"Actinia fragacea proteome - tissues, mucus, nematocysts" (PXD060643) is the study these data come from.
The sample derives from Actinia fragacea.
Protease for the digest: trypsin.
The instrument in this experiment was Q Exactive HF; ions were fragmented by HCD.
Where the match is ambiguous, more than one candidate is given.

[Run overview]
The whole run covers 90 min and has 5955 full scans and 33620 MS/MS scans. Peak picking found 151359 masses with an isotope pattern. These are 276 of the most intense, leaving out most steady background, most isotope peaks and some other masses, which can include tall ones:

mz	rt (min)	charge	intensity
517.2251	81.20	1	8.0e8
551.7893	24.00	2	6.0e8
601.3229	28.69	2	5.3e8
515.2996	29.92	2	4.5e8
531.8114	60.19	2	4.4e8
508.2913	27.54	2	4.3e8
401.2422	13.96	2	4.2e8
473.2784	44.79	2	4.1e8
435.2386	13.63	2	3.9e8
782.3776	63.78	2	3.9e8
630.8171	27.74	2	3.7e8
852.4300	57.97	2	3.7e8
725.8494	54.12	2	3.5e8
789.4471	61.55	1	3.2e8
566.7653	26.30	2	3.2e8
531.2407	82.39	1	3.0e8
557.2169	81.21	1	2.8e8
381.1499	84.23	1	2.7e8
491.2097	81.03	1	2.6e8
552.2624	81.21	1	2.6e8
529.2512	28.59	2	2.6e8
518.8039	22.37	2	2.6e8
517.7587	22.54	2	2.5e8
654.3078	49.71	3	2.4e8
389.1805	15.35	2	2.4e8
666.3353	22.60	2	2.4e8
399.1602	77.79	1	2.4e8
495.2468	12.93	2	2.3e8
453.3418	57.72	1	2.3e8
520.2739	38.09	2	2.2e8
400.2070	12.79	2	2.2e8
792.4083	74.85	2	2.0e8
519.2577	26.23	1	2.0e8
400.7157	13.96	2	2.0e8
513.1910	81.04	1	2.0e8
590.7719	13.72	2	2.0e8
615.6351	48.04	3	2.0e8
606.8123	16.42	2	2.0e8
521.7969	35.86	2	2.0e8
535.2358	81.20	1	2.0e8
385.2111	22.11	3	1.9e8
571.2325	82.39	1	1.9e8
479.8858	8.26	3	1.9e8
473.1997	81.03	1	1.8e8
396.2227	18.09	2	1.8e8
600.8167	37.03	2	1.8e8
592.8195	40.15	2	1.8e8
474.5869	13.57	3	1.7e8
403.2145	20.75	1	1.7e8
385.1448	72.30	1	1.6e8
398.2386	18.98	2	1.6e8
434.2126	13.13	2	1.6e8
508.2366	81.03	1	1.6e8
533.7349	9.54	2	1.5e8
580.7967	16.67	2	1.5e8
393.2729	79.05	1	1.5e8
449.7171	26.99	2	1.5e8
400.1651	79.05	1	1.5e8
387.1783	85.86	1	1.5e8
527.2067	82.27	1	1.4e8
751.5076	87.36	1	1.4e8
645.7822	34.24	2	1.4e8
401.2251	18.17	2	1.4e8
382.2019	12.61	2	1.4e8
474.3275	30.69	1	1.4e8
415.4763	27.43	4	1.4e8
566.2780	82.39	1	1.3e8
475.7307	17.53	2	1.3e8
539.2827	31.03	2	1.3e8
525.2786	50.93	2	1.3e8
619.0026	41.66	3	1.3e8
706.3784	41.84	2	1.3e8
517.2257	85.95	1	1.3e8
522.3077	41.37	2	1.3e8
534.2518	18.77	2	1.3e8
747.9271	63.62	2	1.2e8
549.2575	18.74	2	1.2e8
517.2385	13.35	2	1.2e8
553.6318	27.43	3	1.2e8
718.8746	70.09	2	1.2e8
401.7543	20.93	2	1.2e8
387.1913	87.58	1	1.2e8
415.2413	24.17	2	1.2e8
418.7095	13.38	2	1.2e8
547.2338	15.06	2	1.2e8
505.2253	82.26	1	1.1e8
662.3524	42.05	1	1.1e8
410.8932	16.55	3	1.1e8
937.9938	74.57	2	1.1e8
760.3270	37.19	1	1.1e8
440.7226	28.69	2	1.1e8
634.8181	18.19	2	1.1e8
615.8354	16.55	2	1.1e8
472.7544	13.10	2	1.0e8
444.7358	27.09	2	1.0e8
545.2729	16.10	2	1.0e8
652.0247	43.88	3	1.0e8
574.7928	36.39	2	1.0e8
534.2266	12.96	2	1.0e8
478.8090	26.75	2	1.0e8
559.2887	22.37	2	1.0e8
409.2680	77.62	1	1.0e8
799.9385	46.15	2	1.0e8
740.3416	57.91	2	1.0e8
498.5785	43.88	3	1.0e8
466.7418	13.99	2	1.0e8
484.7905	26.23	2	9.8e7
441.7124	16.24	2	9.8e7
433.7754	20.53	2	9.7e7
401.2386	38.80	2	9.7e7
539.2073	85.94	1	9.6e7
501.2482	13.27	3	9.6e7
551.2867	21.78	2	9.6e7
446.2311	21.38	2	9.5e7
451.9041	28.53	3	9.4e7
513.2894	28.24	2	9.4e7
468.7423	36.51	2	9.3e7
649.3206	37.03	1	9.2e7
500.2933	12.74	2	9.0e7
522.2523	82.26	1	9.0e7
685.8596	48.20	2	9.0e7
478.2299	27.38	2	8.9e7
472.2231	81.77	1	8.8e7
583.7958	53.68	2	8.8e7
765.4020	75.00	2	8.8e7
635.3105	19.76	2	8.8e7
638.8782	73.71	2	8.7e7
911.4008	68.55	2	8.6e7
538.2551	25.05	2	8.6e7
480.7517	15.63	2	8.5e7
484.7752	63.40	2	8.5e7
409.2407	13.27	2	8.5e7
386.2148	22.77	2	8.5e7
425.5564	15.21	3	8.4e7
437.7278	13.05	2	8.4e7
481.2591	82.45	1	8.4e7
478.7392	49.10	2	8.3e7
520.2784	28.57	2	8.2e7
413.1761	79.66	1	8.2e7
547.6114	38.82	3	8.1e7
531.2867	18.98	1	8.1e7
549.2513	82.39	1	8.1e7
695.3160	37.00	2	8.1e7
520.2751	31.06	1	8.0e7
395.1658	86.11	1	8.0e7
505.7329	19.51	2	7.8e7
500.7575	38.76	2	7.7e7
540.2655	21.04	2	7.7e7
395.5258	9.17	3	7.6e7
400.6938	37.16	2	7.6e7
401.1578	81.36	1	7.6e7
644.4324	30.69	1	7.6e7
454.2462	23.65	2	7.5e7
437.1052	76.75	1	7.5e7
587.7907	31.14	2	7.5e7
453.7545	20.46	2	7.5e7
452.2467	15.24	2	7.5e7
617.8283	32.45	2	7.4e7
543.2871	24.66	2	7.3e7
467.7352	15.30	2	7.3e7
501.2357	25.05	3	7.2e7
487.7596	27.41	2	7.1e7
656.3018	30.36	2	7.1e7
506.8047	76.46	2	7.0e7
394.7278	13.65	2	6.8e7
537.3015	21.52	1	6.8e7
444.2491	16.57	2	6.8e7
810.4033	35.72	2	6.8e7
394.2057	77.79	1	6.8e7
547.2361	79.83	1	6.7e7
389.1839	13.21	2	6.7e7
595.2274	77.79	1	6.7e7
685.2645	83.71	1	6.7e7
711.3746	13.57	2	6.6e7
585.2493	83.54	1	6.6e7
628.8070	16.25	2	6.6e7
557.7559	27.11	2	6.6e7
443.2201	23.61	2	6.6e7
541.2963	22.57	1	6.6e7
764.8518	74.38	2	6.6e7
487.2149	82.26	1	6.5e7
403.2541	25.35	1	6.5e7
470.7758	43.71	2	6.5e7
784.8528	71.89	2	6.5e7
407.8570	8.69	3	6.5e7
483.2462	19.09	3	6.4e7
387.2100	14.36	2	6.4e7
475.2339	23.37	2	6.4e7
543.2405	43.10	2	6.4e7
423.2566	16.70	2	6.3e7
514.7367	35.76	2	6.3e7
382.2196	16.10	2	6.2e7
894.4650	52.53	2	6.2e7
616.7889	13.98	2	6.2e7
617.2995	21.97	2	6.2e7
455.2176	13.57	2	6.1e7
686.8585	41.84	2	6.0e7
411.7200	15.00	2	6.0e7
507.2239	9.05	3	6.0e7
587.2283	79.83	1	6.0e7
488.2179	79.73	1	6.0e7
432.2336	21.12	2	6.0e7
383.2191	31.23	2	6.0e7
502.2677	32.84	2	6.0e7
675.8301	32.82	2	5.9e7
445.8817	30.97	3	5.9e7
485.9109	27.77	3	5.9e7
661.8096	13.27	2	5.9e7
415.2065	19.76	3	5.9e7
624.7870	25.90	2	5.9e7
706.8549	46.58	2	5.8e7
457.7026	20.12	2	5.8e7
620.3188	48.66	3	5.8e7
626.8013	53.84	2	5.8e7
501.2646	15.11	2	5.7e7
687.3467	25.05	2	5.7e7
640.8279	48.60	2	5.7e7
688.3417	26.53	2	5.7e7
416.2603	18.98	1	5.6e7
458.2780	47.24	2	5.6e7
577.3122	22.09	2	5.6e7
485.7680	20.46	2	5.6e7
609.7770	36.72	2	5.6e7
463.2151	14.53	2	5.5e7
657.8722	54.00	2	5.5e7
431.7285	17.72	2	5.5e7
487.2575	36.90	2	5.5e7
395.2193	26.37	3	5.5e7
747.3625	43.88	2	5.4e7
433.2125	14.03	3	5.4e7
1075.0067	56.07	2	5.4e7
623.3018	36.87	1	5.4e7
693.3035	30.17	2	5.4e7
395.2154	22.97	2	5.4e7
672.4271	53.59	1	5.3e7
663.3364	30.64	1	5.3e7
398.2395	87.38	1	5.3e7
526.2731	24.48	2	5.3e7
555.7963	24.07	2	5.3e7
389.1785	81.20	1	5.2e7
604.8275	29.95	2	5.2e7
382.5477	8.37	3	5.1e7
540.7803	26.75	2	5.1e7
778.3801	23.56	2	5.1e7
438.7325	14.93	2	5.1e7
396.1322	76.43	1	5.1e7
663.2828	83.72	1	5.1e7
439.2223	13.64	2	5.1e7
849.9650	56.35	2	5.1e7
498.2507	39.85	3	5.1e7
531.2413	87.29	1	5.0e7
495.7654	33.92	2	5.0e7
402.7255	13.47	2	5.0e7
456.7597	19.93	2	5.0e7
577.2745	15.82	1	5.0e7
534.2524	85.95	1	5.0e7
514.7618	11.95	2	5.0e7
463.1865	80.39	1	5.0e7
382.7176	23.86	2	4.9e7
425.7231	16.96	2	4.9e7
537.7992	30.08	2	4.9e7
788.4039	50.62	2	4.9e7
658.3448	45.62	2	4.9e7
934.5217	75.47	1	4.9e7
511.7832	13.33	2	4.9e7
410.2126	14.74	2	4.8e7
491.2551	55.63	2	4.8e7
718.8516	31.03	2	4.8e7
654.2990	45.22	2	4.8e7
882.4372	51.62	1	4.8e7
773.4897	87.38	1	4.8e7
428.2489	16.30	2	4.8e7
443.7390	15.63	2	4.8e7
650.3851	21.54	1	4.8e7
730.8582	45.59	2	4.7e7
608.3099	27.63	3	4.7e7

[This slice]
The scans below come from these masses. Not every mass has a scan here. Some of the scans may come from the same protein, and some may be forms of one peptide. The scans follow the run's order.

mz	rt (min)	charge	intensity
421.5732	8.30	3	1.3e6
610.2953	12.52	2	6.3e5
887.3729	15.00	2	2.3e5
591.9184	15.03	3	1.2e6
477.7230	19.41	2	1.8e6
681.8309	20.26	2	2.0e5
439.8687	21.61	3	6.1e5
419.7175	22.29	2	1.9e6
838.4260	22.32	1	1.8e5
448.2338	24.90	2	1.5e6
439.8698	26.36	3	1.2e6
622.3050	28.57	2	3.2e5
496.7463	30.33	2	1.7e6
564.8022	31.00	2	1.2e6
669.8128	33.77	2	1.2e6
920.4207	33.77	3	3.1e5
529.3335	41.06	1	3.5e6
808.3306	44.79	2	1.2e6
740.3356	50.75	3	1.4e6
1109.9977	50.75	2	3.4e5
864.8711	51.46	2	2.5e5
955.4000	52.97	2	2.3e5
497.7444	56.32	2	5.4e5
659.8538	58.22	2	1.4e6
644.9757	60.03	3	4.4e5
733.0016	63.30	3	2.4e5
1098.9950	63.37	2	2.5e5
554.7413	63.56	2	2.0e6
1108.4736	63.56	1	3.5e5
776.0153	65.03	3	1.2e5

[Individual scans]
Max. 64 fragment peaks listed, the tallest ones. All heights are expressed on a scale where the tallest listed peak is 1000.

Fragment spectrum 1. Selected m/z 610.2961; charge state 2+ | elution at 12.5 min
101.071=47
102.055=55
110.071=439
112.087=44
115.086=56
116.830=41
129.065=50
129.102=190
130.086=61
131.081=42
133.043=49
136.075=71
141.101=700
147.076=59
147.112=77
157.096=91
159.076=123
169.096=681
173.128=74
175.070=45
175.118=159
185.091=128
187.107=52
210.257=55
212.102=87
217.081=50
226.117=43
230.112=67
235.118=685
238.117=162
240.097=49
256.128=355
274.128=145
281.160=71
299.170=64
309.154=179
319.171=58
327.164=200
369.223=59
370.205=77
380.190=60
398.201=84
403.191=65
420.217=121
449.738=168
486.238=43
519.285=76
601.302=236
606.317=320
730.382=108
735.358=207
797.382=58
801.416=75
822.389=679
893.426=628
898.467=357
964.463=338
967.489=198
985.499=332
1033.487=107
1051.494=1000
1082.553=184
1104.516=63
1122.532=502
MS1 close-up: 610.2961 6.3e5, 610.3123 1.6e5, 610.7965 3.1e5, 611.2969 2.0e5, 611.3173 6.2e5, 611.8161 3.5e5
Annotation: 1051.494 = y11, 141.101 = a2, 169.096 = b2, 822.389 = y8, 893.426 = y9, 1122.532 = y12, 256.128 = b3, 964.463 = y10, 606.317 = y6, 735.358 = y7, 327.164 = b4, 309.154 = b4-18, 238.117 = b3-18, 175.118 = y1, 159.076 = int. AS, 420.217 = y4, 1033.487 = y11-18, 212.102 = int. ASA-18, 398.201 = b5, 370.205 = a5, 519.285 = y5, 230.112 = int. ASA, 403.191 = y4-17, 299.170 = a4, 1104.516 = y12-18, 380.190 = b5-18, 319.171 = y3, 102.055 = imm. E, 187.107 = int. SV, 217.081 = int. SE, 112.087 = imm. R-17, 131.081 = int. AS-28
Sequences that fit:
  PASAASESVTGSR	confident
From: Dynein axonemal intermediate chain 4 (LOC116303703, A0A6P8IQF8, Actinia tenebrosa)

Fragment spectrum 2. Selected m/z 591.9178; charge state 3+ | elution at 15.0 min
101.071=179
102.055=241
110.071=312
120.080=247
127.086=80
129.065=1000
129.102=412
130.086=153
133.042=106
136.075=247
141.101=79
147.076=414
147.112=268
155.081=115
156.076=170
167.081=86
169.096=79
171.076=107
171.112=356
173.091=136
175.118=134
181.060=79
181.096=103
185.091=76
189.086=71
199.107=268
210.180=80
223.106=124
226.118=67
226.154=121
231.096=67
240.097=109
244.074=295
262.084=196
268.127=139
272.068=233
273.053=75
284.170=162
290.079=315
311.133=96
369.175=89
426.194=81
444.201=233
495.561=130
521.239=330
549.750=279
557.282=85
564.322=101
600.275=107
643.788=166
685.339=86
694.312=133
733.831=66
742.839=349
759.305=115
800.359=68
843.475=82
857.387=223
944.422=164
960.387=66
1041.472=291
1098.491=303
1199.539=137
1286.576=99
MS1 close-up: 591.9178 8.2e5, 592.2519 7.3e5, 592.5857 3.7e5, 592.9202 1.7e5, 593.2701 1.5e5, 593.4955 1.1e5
Annotation: 129.102 = y1-18, 171.112 = int. PT-28, 742.839 = y14^2+, 521.239 = y9^2+, 290.079 = b2, 110.071 = imm. H, 1098.491 = y10, 1041.472 = y9, 549.750 = y10^2+, 199.107 = int. PT, 147.112 = y1, 102.055 = a1, 444.201 = y3, 272.068 = b2-18, 857.387 = y7, 262.084 = a2, 101.071 = imm. Q, 643.788 = y12^2+, 944.422 = y8, 284.170 = y2, 130.086 = y1-17, 1199.539 = y11, 694.312 = y13^2+, 495.561 = y14^3+, 155.081 = int. GP, 600.275 = y11^2+, 171.076 = int. TS-18, 133.042 = imm. C(cam), 181.096 = int. PT-18, 1286.576 = y12, 167.081 = int. PS-18, 685.339 = y5, 557.282 = y4, 127.086 = int. GP-28, 185.091 = int. PS, 189.086 = int. TS, 800.359 = y6, 733.831 = y14-18^2+
Sequences that fit:
  EC[+57.0215]PTSTGPSGDQLC[+57.0215]HK	confident
From: RNA helicase (LOC116293511, A0A6P8HW39, Actinia tenebrosa)

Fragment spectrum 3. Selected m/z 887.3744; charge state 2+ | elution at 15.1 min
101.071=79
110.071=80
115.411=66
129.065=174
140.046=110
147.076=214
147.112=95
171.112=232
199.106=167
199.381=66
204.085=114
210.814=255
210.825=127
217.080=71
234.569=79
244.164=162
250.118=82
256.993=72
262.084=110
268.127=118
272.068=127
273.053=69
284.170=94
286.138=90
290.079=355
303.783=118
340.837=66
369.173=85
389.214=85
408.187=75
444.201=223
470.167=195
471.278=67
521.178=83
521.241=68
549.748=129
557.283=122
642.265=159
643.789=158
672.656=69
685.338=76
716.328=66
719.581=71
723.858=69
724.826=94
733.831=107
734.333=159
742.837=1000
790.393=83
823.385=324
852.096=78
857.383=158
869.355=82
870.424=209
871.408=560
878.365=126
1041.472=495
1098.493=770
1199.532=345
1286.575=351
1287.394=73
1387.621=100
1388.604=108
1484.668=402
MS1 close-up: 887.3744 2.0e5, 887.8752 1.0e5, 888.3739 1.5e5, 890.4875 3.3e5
Same neutral mass as scan 2, in a different charge state and at about the same time. The peaks in common include that scan's y9, y9^2+, y10, y10^2+, y11, y12, y12^2+ and y14^2+.
Annotation: 742.837 = y14^2+, 1098.493 = y10, 1041.472 = y9, 1484.668 = y14, 290.079 = b2, 1286.575 = y12, 1199.532 = y11, 171.112 = int. PT-28, 444.201 = y3, 470.167 = b4-18, 199.106 = int. PT, 734.333 = y14-17^2+, 857.383 = y7, 643.789 = y12^2+, 549.748 = y10^2+, 272.068 = b2-18, 878.365 = parent-18^2+, 557.283 = y4, 268.127 = int. PTS-18, 262.084 = a2, 733.831 = y14-18^2+, 1387.621 = y13, 147.112 = y1, 284.170 = y2, 286.138 = int. PTS, 110.071 = imm. H, 101.071 = imm. Q, 685.338 = y5, 521.241 = y9^2+
Sequences that fit:
  EC[+57.0215]PTSTGPSGDQLC[+57.0215]HK	confident
From: RNA helicase (LOC116293511, A0A6P8HW39, Actinia tenebrosa)

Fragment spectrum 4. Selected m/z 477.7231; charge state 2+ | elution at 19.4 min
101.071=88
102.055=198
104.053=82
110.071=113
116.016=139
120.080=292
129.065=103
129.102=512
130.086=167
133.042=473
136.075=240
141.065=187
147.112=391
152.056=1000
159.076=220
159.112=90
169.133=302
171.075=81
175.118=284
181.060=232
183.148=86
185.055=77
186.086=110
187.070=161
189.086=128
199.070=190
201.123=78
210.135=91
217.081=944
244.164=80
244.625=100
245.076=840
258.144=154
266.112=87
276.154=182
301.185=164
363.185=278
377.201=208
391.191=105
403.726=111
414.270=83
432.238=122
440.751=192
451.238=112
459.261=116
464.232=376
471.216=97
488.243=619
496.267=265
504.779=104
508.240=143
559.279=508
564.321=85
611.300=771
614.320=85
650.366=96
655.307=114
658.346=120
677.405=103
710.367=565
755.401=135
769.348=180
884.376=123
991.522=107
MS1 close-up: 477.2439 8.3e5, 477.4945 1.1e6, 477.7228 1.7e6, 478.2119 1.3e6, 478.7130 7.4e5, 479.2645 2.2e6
Annotation: 217.081 = a2, 245.076 = b2, 611.300 = y5, 710.367 = y6, 129.102 = y1-18, 147.112 = y1, 464.232 = y4, 120.080 = imm. F, 363.185 = y3, 102.055 = imm. E, 276.154 = y2, 130.086 = y1-17, 258.144 = y2-18
Sequences that fit:
  DEVFTSEK	confident
From: Proteasome subunit alpha type (LOC116295882, A0A6P8HWG9, Actinia tenebrosa)

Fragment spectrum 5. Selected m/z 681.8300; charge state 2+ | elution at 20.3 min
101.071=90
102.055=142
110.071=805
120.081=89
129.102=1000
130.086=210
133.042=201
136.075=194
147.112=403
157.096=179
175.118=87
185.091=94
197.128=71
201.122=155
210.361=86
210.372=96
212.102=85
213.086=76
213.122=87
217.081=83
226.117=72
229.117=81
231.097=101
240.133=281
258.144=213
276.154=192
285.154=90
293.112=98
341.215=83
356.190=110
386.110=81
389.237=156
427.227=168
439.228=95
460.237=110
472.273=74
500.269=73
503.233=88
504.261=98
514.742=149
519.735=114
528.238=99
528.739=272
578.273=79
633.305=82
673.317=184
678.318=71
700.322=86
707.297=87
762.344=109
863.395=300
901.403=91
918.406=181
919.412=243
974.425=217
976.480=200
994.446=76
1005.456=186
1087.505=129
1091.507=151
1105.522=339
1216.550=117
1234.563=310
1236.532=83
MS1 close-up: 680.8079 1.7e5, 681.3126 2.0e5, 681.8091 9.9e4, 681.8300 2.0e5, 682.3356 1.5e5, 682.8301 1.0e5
Annotation: 129.102 = y1-18, 147.112 = y1, 1105.522 = y9, 1234.563 = y10, 863.395 = y7, 240.133 = b2-18, 974.425 = b8, 258.144 = b2, 130.086 = y1-17, 976.480 = y8, 276.154 = y2, 673.317 = parent-17^2+, 389.237 = y3, 102.055 = imm. E, 1087.505 = b9, 1216.550 = b10, 762.344 = y6, 504.261 = y4, 633.305 = y5, 472.273 = a4, 500.269 = b4
Sequences that fit:
  KEELTEEDLEK	confident
From: Dynein axonemal intermediate chain 4 (LOC116303703, A0A6P8IQF8, Actinia tenebrosa)

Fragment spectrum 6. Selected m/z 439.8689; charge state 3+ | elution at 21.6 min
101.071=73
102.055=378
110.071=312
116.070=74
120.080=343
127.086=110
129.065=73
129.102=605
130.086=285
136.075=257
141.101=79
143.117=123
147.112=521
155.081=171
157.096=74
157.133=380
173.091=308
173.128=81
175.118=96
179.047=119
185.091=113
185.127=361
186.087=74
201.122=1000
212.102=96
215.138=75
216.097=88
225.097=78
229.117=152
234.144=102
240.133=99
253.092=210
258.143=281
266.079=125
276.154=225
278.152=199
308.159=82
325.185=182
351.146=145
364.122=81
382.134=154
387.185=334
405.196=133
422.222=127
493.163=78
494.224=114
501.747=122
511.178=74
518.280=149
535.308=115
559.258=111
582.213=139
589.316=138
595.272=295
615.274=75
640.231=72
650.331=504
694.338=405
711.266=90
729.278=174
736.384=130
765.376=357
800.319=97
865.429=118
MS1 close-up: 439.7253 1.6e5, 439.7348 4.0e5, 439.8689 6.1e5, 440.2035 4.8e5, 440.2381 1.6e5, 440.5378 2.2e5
Annotation: 129.102 = y1-18, 147.112 = y1, 102.055 = imm. E, 120.080 = imm. F, 387.185 = y3-18, 110.071 = imm. H, 173.091 = a2, 130.086 = y1-17, 258.143 = y2-18, 276.154 = y2, 729.278 = b6, 382.134 = int. EDH, 518.280 = y4, 582.213 = b5, 589.316 = y5, 405.196 = y3, 736.384 = y6, 501.747 = y8^2+, 865.429 = y7, 559.258 = y9^2+, 800.319 = b7, 711.266 = b6-18, 364.122 = int. EDH-18, 511.178 = int. EDHE
Sequences that fit:
  AEDHEFAIEEK	confident
From: Dynein axonemal intermediate chain 4 (LOC116303703, A0A6P8IQF8, Actinia tenebrosa)

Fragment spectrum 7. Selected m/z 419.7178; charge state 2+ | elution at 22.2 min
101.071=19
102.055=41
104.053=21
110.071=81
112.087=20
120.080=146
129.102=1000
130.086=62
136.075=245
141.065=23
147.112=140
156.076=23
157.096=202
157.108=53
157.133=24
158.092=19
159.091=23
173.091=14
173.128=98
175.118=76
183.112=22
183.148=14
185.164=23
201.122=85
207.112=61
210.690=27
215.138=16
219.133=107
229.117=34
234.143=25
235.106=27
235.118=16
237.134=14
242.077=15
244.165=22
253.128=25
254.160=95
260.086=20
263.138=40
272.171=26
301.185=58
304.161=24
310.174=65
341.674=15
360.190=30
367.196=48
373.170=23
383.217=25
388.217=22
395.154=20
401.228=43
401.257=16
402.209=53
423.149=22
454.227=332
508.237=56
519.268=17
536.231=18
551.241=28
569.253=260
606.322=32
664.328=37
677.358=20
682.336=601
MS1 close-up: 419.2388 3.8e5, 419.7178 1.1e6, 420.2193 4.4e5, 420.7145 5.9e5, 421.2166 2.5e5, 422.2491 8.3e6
Annotation: 129.102 = a2, 682.336 = y6, 454.227 = y4, 569.253 = y5, 136.075 = imm. Y, 157.096 = b2, 147.112 = y1, 201.122 = int. LD-28, 310.174 = y2, 130.086 = y1-17, 367.196 = y3, 664.328 = y6-18, 229.117 = int. LD, 551.241 = y5-18, 373.170 = int. LDSG, 423.149 = int. DSGY, 260.086 = int. DSG, 242.077 = int. DSG-18, 341.674 = y6^2+
Sequences that fit:
  GVLDSGYK	confident
From: Proteasome subunit beta (LOC116296427, A0A6P8HV76, Actinia tenebrosa)

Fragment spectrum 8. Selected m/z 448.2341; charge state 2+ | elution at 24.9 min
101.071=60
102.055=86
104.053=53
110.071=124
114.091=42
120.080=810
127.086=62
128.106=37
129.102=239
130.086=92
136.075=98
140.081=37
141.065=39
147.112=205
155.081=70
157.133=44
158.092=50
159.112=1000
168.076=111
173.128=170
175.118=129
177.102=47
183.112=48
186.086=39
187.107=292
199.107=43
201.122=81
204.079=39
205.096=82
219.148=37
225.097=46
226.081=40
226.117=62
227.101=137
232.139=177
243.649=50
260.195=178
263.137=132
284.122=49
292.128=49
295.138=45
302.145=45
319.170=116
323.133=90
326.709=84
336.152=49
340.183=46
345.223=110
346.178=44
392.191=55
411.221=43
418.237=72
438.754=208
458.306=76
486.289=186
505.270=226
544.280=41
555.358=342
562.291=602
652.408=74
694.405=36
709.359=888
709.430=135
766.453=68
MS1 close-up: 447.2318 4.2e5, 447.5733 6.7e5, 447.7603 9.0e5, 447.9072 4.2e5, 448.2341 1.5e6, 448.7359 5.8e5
Annotation: 159.112 = a2, 709.359 = y7, 120.080 = imm. F, 562.291 = y6, 187.107 = b2, 505.270 = y5, 232.139 = y2, 175.118 = y1, 319.170 = y3, 205.096 = int. FG, 418.237 = y4, 158.092 = y1-17, 292.128 = int. FGS, 177.102 = int. FG-28, 302.145 = y3-17, 346.178 = y7-18^2+, 544.280 = y6-18
Sequences that fit:
  SVFGSVSGR	confident
From: Dynein axonemal intermediate chain 4 (LOC116303703, A0A6P8IQF8, Actinia tenebrosa)

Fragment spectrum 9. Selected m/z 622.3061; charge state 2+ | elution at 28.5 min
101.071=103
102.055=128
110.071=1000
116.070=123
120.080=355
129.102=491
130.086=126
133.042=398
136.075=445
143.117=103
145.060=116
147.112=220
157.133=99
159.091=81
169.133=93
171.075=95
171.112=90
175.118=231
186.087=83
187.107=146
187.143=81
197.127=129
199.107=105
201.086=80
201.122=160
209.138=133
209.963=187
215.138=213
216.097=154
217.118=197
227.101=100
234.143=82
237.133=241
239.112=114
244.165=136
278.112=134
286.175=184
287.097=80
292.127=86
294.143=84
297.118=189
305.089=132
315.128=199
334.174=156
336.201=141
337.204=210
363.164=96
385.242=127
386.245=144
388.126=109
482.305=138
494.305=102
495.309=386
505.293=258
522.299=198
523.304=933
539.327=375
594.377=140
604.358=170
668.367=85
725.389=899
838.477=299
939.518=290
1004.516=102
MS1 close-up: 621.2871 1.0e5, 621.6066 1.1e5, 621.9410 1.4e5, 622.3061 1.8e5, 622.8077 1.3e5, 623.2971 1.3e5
Annotation: 725.389 = y7, 133.042 = imm. C(cam), 539.327 = y5, 838.477 = y8, 939.518 = y9, 175.118 = y1, 522.299 = y5-17, 482.305 = y4, 305.089 = b3, 102.055 = imm. E, 145.060 = b2, 388.126 = b4-18, 668.367 = y6
Sequences that fit:
  SGC[+57.0215]TLGEGPPLR	confident
From: RNA helicase (LOC116293511, A0A6P8HW39, Actinia tenebrosa)

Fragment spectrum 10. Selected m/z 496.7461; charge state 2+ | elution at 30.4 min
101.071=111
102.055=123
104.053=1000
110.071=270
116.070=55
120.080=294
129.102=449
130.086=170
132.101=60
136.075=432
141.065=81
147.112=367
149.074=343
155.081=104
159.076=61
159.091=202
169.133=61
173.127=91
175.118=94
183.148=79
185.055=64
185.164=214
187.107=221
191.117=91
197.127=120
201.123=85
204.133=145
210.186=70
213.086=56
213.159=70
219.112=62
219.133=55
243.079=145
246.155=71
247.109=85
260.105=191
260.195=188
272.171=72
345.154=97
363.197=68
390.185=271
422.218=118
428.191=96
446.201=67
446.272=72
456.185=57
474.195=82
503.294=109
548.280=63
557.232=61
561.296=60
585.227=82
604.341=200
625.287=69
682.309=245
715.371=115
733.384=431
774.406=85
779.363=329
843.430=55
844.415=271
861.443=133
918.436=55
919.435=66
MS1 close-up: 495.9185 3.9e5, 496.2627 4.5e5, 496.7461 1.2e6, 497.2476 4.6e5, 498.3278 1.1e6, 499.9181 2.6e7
Annotation: 104.053 = imm. M, 129.102 = y1-18, 733.384 = y6, 147.112 = y1, 844.415 = y7-17, 159.091 = imm. W, 604.341 = y5, 260.105 = b2, 260.195 = y2, 130.086 = y1-17, 243.079 = b2-17, 861.443 = y7, 102.055 = imm. E, 422.218 = y7-18^2+, 715.371 = y6-18, 101.071 = imm. Q, 503.294 = y4, 345.154 = int. TGW, 474.195 = int. ETGW, 446.272 = y3, 843.430 = y7-18
Sequences that fit:
  MQETGWIK	confident
From: Proteasome subunit beta (LOC116296427, A0A6P8HV76, Actinia tenebrosa)

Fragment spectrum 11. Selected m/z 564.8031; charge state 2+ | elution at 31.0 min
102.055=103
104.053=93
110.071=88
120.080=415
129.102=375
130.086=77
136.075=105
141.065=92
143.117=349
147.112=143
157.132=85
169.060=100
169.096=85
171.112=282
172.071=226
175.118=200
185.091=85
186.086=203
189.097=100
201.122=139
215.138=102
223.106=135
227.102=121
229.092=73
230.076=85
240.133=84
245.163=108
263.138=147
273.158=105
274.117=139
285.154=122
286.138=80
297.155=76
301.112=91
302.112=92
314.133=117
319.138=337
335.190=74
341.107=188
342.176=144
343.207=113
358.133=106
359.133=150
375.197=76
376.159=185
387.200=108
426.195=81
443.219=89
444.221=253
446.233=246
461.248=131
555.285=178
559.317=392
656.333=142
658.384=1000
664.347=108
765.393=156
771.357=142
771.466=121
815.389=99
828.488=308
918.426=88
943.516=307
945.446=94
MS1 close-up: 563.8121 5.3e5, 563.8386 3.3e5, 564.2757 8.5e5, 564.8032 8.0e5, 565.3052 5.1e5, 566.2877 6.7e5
Annotation: 658.384 = y6, 559.317 = y5, 828.488 = y8, 943.516 = y9, 446.233 = y4, 186.086 = b2, 175.118 = y1, 341.107 = b4-17, 771.466 = y7, 358.133 = b4, 102.055 = imm. E, 169.060 = b2-17, 301.112 = b3, 286.138 = int. DGI, 375.197 = y3
Sequences that fit:
  ANDGIVLAAER	confident
From: Proteasome subunit alpha type (LOC116295882, A0A6P8HWG9, Actinia tenebrosa)

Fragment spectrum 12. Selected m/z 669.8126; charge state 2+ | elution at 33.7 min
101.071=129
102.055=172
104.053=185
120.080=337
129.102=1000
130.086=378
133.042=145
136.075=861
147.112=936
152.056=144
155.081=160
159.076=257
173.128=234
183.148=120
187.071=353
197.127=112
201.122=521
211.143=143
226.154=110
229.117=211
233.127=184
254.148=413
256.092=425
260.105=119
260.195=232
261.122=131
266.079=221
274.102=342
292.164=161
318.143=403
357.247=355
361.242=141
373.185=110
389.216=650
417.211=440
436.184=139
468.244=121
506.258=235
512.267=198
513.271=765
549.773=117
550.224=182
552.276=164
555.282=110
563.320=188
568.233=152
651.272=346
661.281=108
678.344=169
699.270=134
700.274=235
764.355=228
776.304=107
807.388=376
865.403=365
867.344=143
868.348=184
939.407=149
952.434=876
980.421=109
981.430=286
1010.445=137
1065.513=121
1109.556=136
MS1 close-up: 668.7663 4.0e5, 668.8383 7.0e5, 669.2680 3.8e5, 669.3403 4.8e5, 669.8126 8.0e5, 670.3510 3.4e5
Annotation: 129.102 = y1-18, 147.112 = y1, 136.075 = imm. Y, 417.211 = int. AMTL, 130.086 = y1-17, 807.388 = y7, 260.195 = y2, 563.320 = y5, 104.053 = imm. M, 102.055 = imm. E, 678.344 = y6, 361.242 = y3, 101.071 = imm. Q, 468.244 = y8^2+, 549.773 = y9^2+, 661.281 = b5, 776.304 = b6
Sequences that fit:
  [-17.0265]-QEYKEDAMTLK	confident
From: Proteasome subunit alpha type (LOC116295882, A0A6P8HWG9, Actinia tenebrosa)

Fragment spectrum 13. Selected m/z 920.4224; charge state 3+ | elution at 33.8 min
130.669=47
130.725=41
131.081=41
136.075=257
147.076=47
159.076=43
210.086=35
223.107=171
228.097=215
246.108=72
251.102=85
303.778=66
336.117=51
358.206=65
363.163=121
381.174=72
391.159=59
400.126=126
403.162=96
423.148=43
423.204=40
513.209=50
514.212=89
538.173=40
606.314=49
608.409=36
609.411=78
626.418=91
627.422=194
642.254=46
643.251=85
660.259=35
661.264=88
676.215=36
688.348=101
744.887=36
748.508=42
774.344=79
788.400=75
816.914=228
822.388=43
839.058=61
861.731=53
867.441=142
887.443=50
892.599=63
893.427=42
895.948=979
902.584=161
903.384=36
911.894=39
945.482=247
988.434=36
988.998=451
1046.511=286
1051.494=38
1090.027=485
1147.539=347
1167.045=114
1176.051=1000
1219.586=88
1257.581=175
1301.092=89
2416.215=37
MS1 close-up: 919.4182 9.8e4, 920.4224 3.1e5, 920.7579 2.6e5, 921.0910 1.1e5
Compared with scan 1, this peptide measures about 1539.67 Da heavier. Shared peaks include scan 1's y6, y8, y9 and y11.
Annotation: 1176.051 = y25^2+, 895.948 = y19^2+, 1090.027 = y23^2+, 988.998 = y21^2+, 1147.539 = y24^2+, 1046.511 = y22^2+, 136.075 = imm. Y, 945.482 = y20^2+, 816.914 = y17^2+, 228.097 = b3-18, 1257.581 = y26^2+, 223.107 = int. SY-28, 867.441 = y18^2+, 1167.045 = y25-18^2+, 688.348 = y14^2+, 1301.092 = y27^2+, 1219.586 = y13, 251.102 = int. SY, 788.400 = y16^2+, 246.108 = b3, 391.159 = b4-18, 336.117 = int. YGD, 887.443 = y19-17^2+, 606.314 = y6, 159.076 = b2, 822.388 = y8, 423.148 = int. SYGD, 893.427 = y9, 131.081 = a2, 1051.494 = y11, 744.887 = y15^2+
Sequences that fit:
  ASSYGDSDSVGTGSIRPASAASESVTGSR	confident
From: Dynein axonemal intermediate chain 4 (LOC116303703, A0A6P8IQF8, Actinia tenebrosa)

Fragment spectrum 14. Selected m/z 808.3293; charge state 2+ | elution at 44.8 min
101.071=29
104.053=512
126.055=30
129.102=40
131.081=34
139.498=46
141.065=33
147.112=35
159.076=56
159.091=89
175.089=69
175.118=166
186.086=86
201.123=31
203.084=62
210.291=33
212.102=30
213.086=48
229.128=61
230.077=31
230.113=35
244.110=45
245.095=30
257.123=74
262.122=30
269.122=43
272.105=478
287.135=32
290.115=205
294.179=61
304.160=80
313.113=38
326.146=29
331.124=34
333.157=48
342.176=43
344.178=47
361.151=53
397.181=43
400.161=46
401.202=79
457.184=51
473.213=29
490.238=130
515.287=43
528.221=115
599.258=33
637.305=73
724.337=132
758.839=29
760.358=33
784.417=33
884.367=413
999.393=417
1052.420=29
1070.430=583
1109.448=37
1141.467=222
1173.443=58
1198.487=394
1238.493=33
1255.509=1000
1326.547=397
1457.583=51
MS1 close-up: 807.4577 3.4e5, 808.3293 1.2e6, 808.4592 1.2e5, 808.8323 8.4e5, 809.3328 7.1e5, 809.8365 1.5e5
Annotation: 1255.509 = y11, 1070.430 = y8, 104.053 = imm. M, 272.105 = b3-18, 999.393 = y7, 884.367 = y6, 1326.547 = y12, 1198.487 = y10, 1141.467 = y9, 290.115 = b3, 175.118 = y1, 724.337 = y5, 490.238 = y3, 528.221 = b7-18, 159.091 = imm. W, 186.086 = int. AGG, 304.160 = y2, 257.123 = int. AGGA, 637.305 = y4, 175.089 = int. MA-28, 203.084 = int. MA, 159.076 = b2, 361.151 = b4, 1457.583 = y13, 457.184 = b6-18, 333.157 = a4, 400.161 = b5-18, 131.081 = a2, 141.065 = b2-18, 599.258 = b8-18, 1238.493 = y11-17, 287.135 = y2-17, 262.122 = a3, 1052.420 = y8-18, 473.213 = y3-17
Sequences that fit:
  GTMAGGAADC[+57.0215]SFWER	confident
From: Proteasome subunit beta (LOC116296427, A0A6P8HV76, Actinia tenebrosa)

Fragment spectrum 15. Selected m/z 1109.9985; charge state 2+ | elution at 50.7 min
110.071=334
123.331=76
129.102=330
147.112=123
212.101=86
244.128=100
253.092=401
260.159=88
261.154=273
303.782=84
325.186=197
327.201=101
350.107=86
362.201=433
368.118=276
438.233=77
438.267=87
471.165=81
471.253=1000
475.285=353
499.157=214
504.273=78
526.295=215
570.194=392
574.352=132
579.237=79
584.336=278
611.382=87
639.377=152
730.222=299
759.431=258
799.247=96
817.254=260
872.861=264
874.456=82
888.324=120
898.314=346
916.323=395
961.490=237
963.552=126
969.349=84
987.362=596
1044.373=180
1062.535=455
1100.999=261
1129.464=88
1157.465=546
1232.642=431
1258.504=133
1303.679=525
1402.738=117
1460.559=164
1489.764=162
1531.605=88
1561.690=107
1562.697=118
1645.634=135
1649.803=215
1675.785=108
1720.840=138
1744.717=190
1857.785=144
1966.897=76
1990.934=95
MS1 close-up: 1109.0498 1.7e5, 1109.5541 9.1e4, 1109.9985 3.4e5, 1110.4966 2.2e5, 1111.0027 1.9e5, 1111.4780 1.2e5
Annotation: 987.362 = b9, 1157.465 = b11, 1303.679 = y13, 1062.535 = y10, 362.201 = y3, 1232.642 = y12, 253.092 = b2, 916.323 = b8, 570.194 = b5, 475.285 = y4, 898.314 = b8-18, 110.071 = imm. H, 129.102 = y1-18, 730.222 = b6, 368.118 = b3, 261.154 = y2, 872.861 = b17^2+, 1100.999 = parent-18^2+, 817.254 = b7, 759.431 = y7, 961.490 = y9, 1649.803 = y16, 499.157 = b4, 1744.717 = b17, 1044.373 = b10, 1460.559 = b14, 1489.764 = y15, 1857.785 = b18, 1720.840 = y17, 1645.634 = b16, 1258.504 = b12, 574.352 = y5, 147.112 = y1, 888.324 = a8, 1402.738 = y14, 327.201 = int. NVL, 244.128 = y2-17, 799.247 = b7-18, 1129.464 = a11, 1531.605 = b15, 350.107 = b3-18, 969.349 = b9-18, 874.456 = y8, 471.165 = a4, 579.237 = b11^2+, 1966.897 = y19
Sequences that fit:
  HDDMAC[+57.0215]SVAGITSDANVLTNK	confident
From: Proteasome subunit alpha type (LOC116295882, A0A6P8HWG9, Actinia tenebrosa)

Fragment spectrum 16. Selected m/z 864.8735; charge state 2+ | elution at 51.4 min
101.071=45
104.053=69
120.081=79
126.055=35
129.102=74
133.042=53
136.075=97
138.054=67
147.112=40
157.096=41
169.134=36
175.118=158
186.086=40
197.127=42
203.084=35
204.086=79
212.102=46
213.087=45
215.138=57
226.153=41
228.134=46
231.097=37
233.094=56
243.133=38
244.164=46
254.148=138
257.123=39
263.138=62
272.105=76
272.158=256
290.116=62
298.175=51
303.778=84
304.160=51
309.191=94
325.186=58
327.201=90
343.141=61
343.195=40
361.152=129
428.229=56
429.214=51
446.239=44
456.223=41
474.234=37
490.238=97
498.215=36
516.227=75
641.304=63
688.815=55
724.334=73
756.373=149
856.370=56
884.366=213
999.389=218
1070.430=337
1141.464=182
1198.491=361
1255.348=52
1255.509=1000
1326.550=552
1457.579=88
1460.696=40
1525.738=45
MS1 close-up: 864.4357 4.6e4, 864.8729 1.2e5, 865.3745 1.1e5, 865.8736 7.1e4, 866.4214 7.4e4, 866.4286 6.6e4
Against scan 14, the neutral mass is about 113.09 Da heavier. The peaks in common include that scan's y6, y7, y8, y9, y10, y11, y12 and y13. Shifted by that mass: scan 14's b2 to 272.158 (b3 here), b4 to 474.234 (b5 here).
Annotation: 1255.509 = y11, 1326.550 = y12, 1198.491 = y10, 1070.430 = y8, 272.158 = b3, 999.389 = y7, 884.366 = y6, 1141.464 = y9, 175.118 = y1, 254.148 = b3-18, 361.152 = int. GTMA, 490.238 = y3, 1457.579 = y13, 120.081 = imm. F, 272.105 = int. GTM-18, 724.334 = y5, 104.053 = imm. M, 641.304 = b8-18, 290.116 = int. GTM, 233.094 = int. TM, 133.042 = imm. C(cam), 304.160 = y2, 244.164 = a3, 446.239 = a5, 456.223 = b5-18, 186.086 = int. AGG, 257.123 = int. AGGA, 474.234 = b5, 203.084 = int. MA
Sequences that fit:
  LGTMAGGAADC[+57.0215]SFWER	confident
From: Proteasome subunit beta (LOC116296427, A0A6P8HV76, Actinia tenebrosa)

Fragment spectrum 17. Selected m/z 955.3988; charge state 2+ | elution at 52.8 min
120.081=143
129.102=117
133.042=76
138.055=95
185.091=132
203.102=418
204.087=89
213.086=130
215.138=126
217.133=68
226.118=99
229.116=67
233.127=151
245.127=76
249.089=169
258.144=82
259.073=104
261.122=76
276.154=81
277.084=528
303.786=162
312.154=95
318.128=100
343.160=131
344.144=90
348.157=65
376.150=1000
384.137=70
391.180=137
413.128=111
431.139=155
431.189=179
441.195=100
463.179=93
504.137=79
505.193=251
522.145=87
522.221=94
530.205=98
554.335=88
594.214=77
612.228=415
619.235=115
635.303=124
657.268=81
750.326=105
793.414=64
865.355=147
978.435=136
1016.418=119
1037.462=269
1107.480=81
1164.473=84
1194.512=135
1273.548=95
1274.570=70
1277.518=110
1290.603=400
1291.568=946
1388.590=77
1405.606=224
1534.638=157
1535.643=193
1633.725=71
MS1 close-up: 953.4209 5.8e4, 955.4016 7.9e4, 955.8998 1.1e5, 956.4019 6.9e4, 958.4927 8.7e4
Annotation: 376.150 = b3, 1291.568 = y11, 277.084 = b2, 505.193 = b4, 1405.606 = y12, 1535.643 = y13 isotope, 249.089 = a2, 1534.638 = y13, 865.355 = y7, 391.180 = y3, 978.435 = y8, 1194.512 = y10, 185.091 = int. PS, 343.160 = int. VEN, 213.086 = b2-64, 635.303 = y5, 129.102 = y1-18, 619.235 = b5, 750.326 = y6, 259.073 = b2-18, 441.195 = b4-64, 1273.548 = y11-18, 312.154 = b3-64, 522.221 = y4, 344.144 = int. LDD, 258.144 = y2-18, 657.268 = int. PSELDD, 1107.480 = y9, 276.154 = y2, 1388.590 = b12, 1633.725 = y14, 229.116 = int. EV, 348.157 = a3
Sequences that fit:
  M[+15.9949]EVENPSELDDLMDEK	confident
From: Glycine cleavage system H protein (LOC116300604, A0A6P8IEL1, Actinia tenebrosa)

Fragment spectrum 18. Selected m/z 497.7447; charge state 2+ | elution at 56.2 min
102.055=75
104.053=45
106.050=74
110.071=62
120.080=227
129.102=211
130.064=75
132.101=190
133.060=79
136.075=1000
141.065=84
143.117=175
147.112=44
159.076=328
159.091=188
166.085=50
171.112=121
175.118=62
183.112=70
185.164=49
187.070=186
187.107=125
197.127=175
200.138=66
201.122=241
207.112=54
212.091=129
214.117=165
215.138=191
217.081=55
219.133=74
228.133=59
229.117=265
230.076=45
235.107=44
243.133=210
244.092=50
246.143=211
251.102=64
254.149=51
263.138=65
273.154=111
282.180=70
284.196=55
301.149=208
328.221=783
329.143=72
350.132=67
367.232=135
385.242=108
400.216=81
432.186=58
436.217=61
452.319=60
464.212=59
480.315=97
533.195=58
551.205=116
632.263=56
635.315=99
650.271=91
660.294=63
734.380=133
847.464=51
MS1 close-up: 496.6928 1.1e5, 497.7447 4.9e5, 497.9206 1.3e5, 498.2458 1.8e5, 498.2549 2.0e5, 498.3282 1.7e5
Annotation: 136.075 = imm. Y, 159.076 = a2, 229.117 = y2-17, 246.143 = y2, 301.149 = int. SGGV, 132.101 = y1, 187.070 = b2, 214.117 = int. GGV, 551.205 = b6, 650.271 = b7, 350.132 = b3, 228.133 = y2-18, 533.195 = b6-18, 632.263 = b7-18
Sequences that fit:
  DAYSGGVVNL	confident
From: Proteasome subunit beta (LOC116296427, A0A6P8HV76, Actinia tenebrosa)

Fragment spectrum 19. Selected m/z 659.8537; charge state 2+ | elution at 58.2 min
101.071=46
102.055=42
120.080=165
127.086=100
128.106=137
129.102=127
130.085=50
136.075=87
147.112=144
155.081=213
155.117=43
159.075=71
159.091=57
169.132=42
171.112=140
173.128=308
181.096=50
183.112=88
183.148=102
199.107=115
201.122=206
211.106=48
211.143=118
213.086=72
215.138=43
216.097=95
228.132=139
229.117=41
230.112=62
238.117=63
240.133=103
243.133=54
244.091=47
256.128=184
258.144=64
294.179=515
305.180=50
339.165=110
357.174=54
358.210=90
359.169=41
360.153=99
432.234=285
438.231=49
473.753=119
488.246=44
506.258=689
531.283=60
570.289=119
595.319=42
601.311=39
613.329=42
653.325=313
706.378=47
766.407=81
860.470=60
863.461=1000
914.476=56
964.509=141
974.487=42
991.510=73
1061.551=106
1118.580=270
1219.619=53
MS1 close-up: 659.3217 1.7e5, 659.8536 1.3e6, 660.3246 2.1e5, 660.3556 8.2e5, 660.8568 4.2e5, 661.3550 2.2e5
Annotation: 863.461 = y7, 506.258 = y4, 294.179 = y2, 653.325 = y5, 173.128 = a2, 432.234 = y7^2+, 1118.580 = y10, 155.081 = int. GP, 201.122 = b2, 256.128 = int. TGP, 120.080 = imm. F, 147.112 = y1, 964.509 = y8, 171.112 = int. PT-28, 129.102 = y1-18, 570.289 = int. PLFPD, 473.753 = y8-18^2+, 211.143 = int. PL, 199.107 = int. PT, 1061.551 = y9, 240.133 = b3-18, 183.148 = int. PL-28, 127.086 = int. GP-28, 360.153 = int. FPD, 358.210 = int. PLF, 183.112 = b2-18, 766.407 = y6, 213.086 = int. PD, 159.075 = int. TG, 258.144 = b3, 238.117 = int. TGP-18, 531.283 = y9^2+, 357.174 = int. TGPT, 1219.619 = y11, 181.096 = int. PT-18, 130.085 = y1-17, 438.231 = b5-18, 488.246 = y4-18, 601.311 = y11-18^2+
Sequences that fit:
  VTGPTPLFPDFK	confident
From: Tether containing UBX domain for GLUT4-like (LOC116299499, A0A6P8IA33, Actinia tenebrosa)

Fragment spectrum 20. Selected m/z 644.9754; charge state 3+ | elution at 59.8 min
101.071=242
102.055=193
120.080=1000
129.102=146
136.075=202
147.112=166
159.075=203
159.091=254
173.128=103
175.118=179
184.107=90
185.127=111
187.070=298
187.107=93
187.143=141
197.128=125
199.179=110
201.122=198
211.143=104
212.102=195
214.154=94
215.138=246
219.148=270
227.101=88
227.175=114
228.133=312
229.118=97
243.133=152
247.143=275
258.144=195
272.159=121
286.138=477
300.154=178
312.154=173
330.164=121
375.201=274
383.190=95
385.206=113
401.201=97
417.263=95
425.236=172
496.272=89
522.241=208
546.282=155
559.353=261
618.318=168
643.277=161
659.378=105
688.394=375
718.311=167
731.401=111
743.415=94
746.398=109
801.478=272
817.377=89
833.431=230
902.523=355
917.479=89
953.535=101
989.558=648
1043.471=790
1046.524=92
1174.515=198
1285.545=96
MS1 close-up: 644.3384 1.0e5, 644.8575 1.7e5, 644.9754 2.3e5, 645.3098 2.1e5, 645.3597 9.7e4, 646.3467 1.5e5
Annotation: 120.080 = imm. F, 1043.471 = y9, 286.138 = b3, 375.201 = int. FVQ, 101.071 = imm. Q, 522.241 = y9^2+, 1174.515 = y10, 258.144 = a3, 102.055 = imm. E, 718.311 = y6, 147.112 = y1, 643.277 = y5-18, 129.102 = y1-18, 385.206 = b4, 1285.545 = y11-17, 383.190 = int. PEVG, 817.377 = y7
Sequences that fit:
  GDIVFVQMPEVGDHFDK	probable
From: Glycine cleavage system H protein (LOC116300604, A0A6P8IEL1, Actinia tenebrosa)

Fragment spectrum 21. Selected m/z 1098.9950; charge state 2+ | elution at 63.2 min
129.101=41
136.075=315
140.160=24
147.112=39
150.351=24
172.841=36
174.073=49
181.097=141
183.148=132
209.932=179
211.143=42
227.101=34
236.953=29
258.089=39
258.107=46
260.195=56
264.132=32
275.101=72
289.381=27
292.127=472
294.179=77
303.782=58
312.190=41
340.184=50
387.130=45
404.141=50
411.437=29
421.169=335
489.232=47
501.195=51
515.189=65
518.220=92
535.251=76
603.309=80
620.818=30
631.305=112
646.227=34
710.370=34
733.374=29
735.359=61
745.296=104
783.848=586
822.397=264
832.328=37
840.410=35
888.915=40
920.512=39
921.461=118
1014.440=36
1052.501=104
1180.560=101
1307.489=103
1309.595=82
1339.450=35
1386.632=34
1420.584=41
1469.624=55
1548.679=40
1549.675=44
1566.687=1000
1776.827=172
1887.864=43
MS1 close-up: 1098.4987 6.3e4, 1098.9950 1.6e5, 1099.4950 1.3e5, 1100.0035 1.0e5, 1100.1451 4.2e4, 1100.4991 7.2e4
Annotation: 1566.687 = y13, 783.848 = y13^2+, 292.127 = b2, 421.169 = b3, 136.075 = imm. Y, 822.397 = y7, 1776.827 = y15, 183.148 = int. PI-28, 921.461 = y8, 631.305 = b5, 1052.501 = y9, 745.296 = int. PC[+57.0215]EQMV, 1180.560 = y10, 518.220 = b4, 1309.595 = y11, 603.309 = a5, 535.251 = y4, 275.101 = b2-17, 515.189 = int. PC[+57.0215]EQ, 735.359 = y6, 260.195 = y2, 1469.624 = y12, 501.195 = b4-17, 340.184 = int. EPI, 404.141 = b3-17, 258.107 = int. QE, 387.130 = int. PC[+57.0215]E, 1549.675 = y13-18 isotope, 1887.864 = y16-18, 211.143 = int. PI, 129.101 = y1-18, 1548.679 = y13-18, 888.915 = y15^2+, 258.089 = int. PC[+57.0215], 147.112 = y1, 227.101 = int. EP, 646.227 = int. PC[+57.0215]EQM, 264.132 = a2
Sequences that fit:
  YQEPIPC[+57.0215]EQMVSSLC[+57.0215]DLK	confident
From: Proteasome subunit alpha type (LOC116295882, A0A6P8HWG9, Actinia tenebrosa)

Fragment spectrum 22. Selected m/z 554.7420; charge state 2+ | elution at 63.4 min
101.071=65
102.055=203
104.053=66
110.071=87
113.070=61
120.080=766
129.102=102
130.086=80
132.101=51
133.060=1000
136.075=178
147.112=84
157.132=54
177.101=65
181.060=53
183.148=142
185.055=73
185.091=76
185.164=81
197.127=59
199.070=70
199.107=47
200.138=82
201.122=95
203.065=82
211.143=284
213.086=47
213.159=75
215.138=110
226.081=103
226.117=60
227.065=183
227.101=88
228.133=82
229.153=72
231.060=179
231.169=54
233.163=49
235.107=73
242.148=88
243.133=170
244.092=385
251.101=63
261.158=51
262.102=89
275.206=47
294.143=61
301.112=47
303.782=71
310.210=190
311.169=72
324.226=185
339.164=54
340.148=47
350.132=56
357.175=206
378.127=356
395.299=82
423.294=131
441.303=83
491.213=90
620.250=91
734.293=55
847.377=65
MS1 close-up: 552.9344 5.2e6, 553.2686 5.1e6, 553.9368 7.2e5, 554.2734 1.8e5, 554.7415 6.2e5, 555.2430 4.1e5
Annotation: 133.060 = y1, 120.080 = imm. F, 244.092 = y2-18, 378.127 = b3, 357.175 = y3-18, 102.055 = imm. E, 231.060 = b2, 243.133 = int. LE, 215.138 = int. LE-28, 620.250 = b5, 491.213 = b4, 262.102 = y2, 200.138 = int. NI-28, 228.133 = int. NI, 203.065 = a2, 847.377 = b7, 350.132 = a3, 734.293 = b6, 261.158 = int. FL, 233.163 = int. FL-28
Sequences that fit:
  DDFLENIEN	confident
From: Glycine cleavage system H protein (LOC116300604, A0A6P8IEL1, Actinia tenebrosa)

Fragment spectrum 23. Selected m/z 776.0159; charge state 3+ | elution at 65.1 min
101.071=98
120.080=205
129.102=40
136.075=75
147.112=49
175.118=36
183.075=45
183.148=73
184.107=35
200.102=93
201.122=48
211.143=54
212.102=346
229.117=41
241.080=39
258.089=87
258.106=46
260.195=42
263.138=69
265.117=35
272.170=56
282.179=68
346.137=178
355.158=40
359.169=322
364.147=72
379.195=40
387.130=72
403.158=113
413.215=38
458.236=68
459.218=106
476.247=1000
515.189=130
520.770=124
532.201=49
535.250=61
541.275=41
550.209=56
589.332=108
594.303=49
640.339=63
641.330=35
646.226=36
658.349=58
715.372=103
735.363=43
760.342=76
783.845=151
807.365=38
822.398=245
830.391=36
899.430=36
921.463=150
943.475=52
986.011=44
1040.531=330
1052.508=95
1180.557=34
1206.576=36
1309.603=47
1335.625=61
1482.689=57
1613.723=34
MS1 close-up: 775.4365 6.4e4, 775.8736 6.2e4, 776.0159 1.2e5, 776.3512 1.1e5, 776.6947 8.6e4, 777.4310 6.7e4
Against scan 21, this peptide measures about 129.05 Da heavier. Recurring here: scan 21's y4, y6, y7, y8, y9, y10, y11 and y13^2+. Moved by the same mass: scan 21's b3 to 550.209 (b4 here), b5 to 760.342 (b6 here).
Annotation: 359.169 = int. QMV, 822.398 = y7, 783.845 = y13^2+, 921.463 = y8, 515.189 = int. PC[+57.0215]EQ, 403.158 = b3-18, 101.071 = imm. Q, 1052.508 = y9, 760.342 = b6, 136.075 = imm. Y, 387.130 = int. PC[+57.0215]E, 535.250 = y4, 550.209 = b4, 532.201 = b4-18, 147.112 = y1, 1309.603 = y11, 735.363 = y6, 260.195 = y2, 129.102 = y1-18, 355.158 = int. QEP, 646.226 = int. PC[+57.0215]EQM, 265.117 = a2, 1180.557 = y10
Sequences that fit:
  EYQEPIPC[+57.0215]EQMVSSLC[+57.0215]DLK	confident
From: Proteasome subunit alpha type (LOC116295882, A0A6P8HWG9, Actinia tenebrosa)

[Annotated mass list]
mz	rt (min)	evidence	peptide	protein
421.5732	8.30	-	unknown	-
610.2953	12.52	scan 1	PASAASESVTGSR	Dynein axonemal intermediate chain 4 (A0A6P8IQF8)
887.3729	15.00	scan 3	EC[+57.0215]PTSTGPSGDQLC[+57.0215]HK	RNA helicase (A0A6P8HW39)
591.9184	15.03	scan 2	EC[+57.0215]PTSTGPSGDQLC[+57.0215]HK	RNA helicase (A0A6P8HW39)
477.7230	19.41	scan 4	DEVFTSEK	Proteasome subunit alpha type (A0A6P8HWG9)
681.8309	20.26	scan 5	KEELTEEDLEK	Dynein axonemal intermediate chain 4 (A0A6P8IQF8)
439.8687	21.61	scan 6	AEDHEFAIEEK	Dynein axonemal intermediate chain 4 (A0A6P8IQF8)
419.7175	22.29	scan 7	GVLDSGYK	Proteasome subunit beta (A0A6P8HV76)
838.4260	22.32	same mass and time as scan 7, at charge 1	GVLDSGYK	Proteasome subunit beta (A0A6P8HV76)
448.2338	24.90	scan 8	SVFGSVSGR	Dynein axonemal intermediate chain 4 (A0A6P8IQF8)
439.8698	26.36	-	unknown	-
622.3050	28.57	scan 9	SGC[+57.0215]TLGEGPPLR	RNA helicase (A0A6P8HW39)
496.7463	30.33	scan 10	MQETGWIK	Proteasome subunit beta (A0A6P8HV76)
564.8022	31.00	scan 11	ANDGIVLAAER	Proteasome subunit alpha type (A0A6P8HWG9)
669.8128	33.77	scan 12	[-17.0265]-QEYKEDAMTLK	Proteasome subunit alpha type (A0A6P8HWG9)
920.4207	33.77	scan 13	ASSYGDSDSVGTGSIRPASAASESVTGSR	Dynein axonemal intermediate chain 4 (A0A6P8IQF8)
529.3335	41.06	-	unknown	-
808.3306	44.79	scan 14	GTMAGGAADC[+57.0215]SFWER	Proteasome subunit beta (A0A6P8HV76)
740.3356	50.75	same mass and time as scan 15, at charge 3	HDDMAC[+57.0215]SVAGITSDANVLTNK	Proteasome subunit alpha type (A0A6P8HWG9)
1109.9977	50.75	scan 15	HDDMAC[+57.0215]SVAGITSDANVLTNK	Proteasome subunit alpha type (A0A6P8HWG9)
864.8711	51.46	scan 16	LGTMAGGAADC[+57.0215]SFWER	Proteasome subunit beta (A0A6P8HV76)
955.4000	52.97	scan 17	M[+15.9949]EVENPSELDDLMDEK	Glycine cleavage system H protein (A0A6P8IEL1)
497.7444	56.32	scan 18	DAYSGGVVNL	Proteasome subunit beta (A0A6P8HV76)
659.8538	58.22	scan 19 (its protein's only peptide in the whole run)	VTGPTPLFPDFK	Tether containing UBX domain for GLUT4-like (A0A6P8IA33) (rests on one peptide)
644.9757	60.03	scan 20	GDIVFVQMPEVGDHFDK	Glycine cleavage system H protein (A0A6P8IEL1)
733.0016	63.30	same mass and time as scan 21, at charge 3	YQEPIPC[+57.0215]EQMVSSLC[+57.0215]DLK	Proteasome subunit alpha type (A0A6P8HWG9)
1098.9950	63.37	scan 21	YQEPIPC[+57.0215]EQMVSSLC[+57.0215]DLK	Proteasome subunit alpha type (A0A6P8HWG9)
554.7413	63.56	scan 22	DDFLENIEN	Glycine cleavage system H protein (A0A6P8IEL1)
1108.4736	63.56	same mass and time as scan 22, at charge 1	DDFLENIEN	Glycine cleavage system H protein (A0A6P8IEL1)
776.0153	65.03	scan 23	EYQEPIPC[+57.0215]EQMVSSLC[+57.0215]DLK	Proteasome subunit alpha type (A0A6P8HWG9)

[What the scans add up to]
- Scans 1, 5, 6, 8 and 13: 5 peptides of Dynein axonemal intermediate chain 4 (LOC116303703, A0A6P8IQF8, Actinia tenebrosa). These scans cover residues 161-169, 204-214, 237-247 and 336-364 of its 855 residues.
- Scans 2, 3 and 9: 2 peptides of RNA helicase (LOC116293511, A0A6P8HW39, Actinia tenebrosa). These scans cover residues 102-113 and 522-537 of its 1169 residues.
- Scans 4, 11, 12, 15, 21 and 23: 6 peptides of Proteasome subunit alpha type (LOC116295882, A0A6P8HWG9, Actinia tenebrosa). These scans cover residues 39-49, 57-64, 69-89, 100-118 and 177-187 of its 255 residues.
- Scans 7, 10, 14, 16 and 18: 5 peptides of Proteasome subunit beta (LOC116296427, A0A6P8HV76, Actinia tenebrosa). These scans cover residues 116-131, 211-218, 241-250 and 253-260 of its 281 residues.
- Scans 17, 20 and 22: 3 peptides of Glycine cleavage system H protein (LOC116300604, A0A6P8IEL1, Actinia tenebrosa). These scans cover residues 74-90, 141-156 and 159-167 of its 167 residues.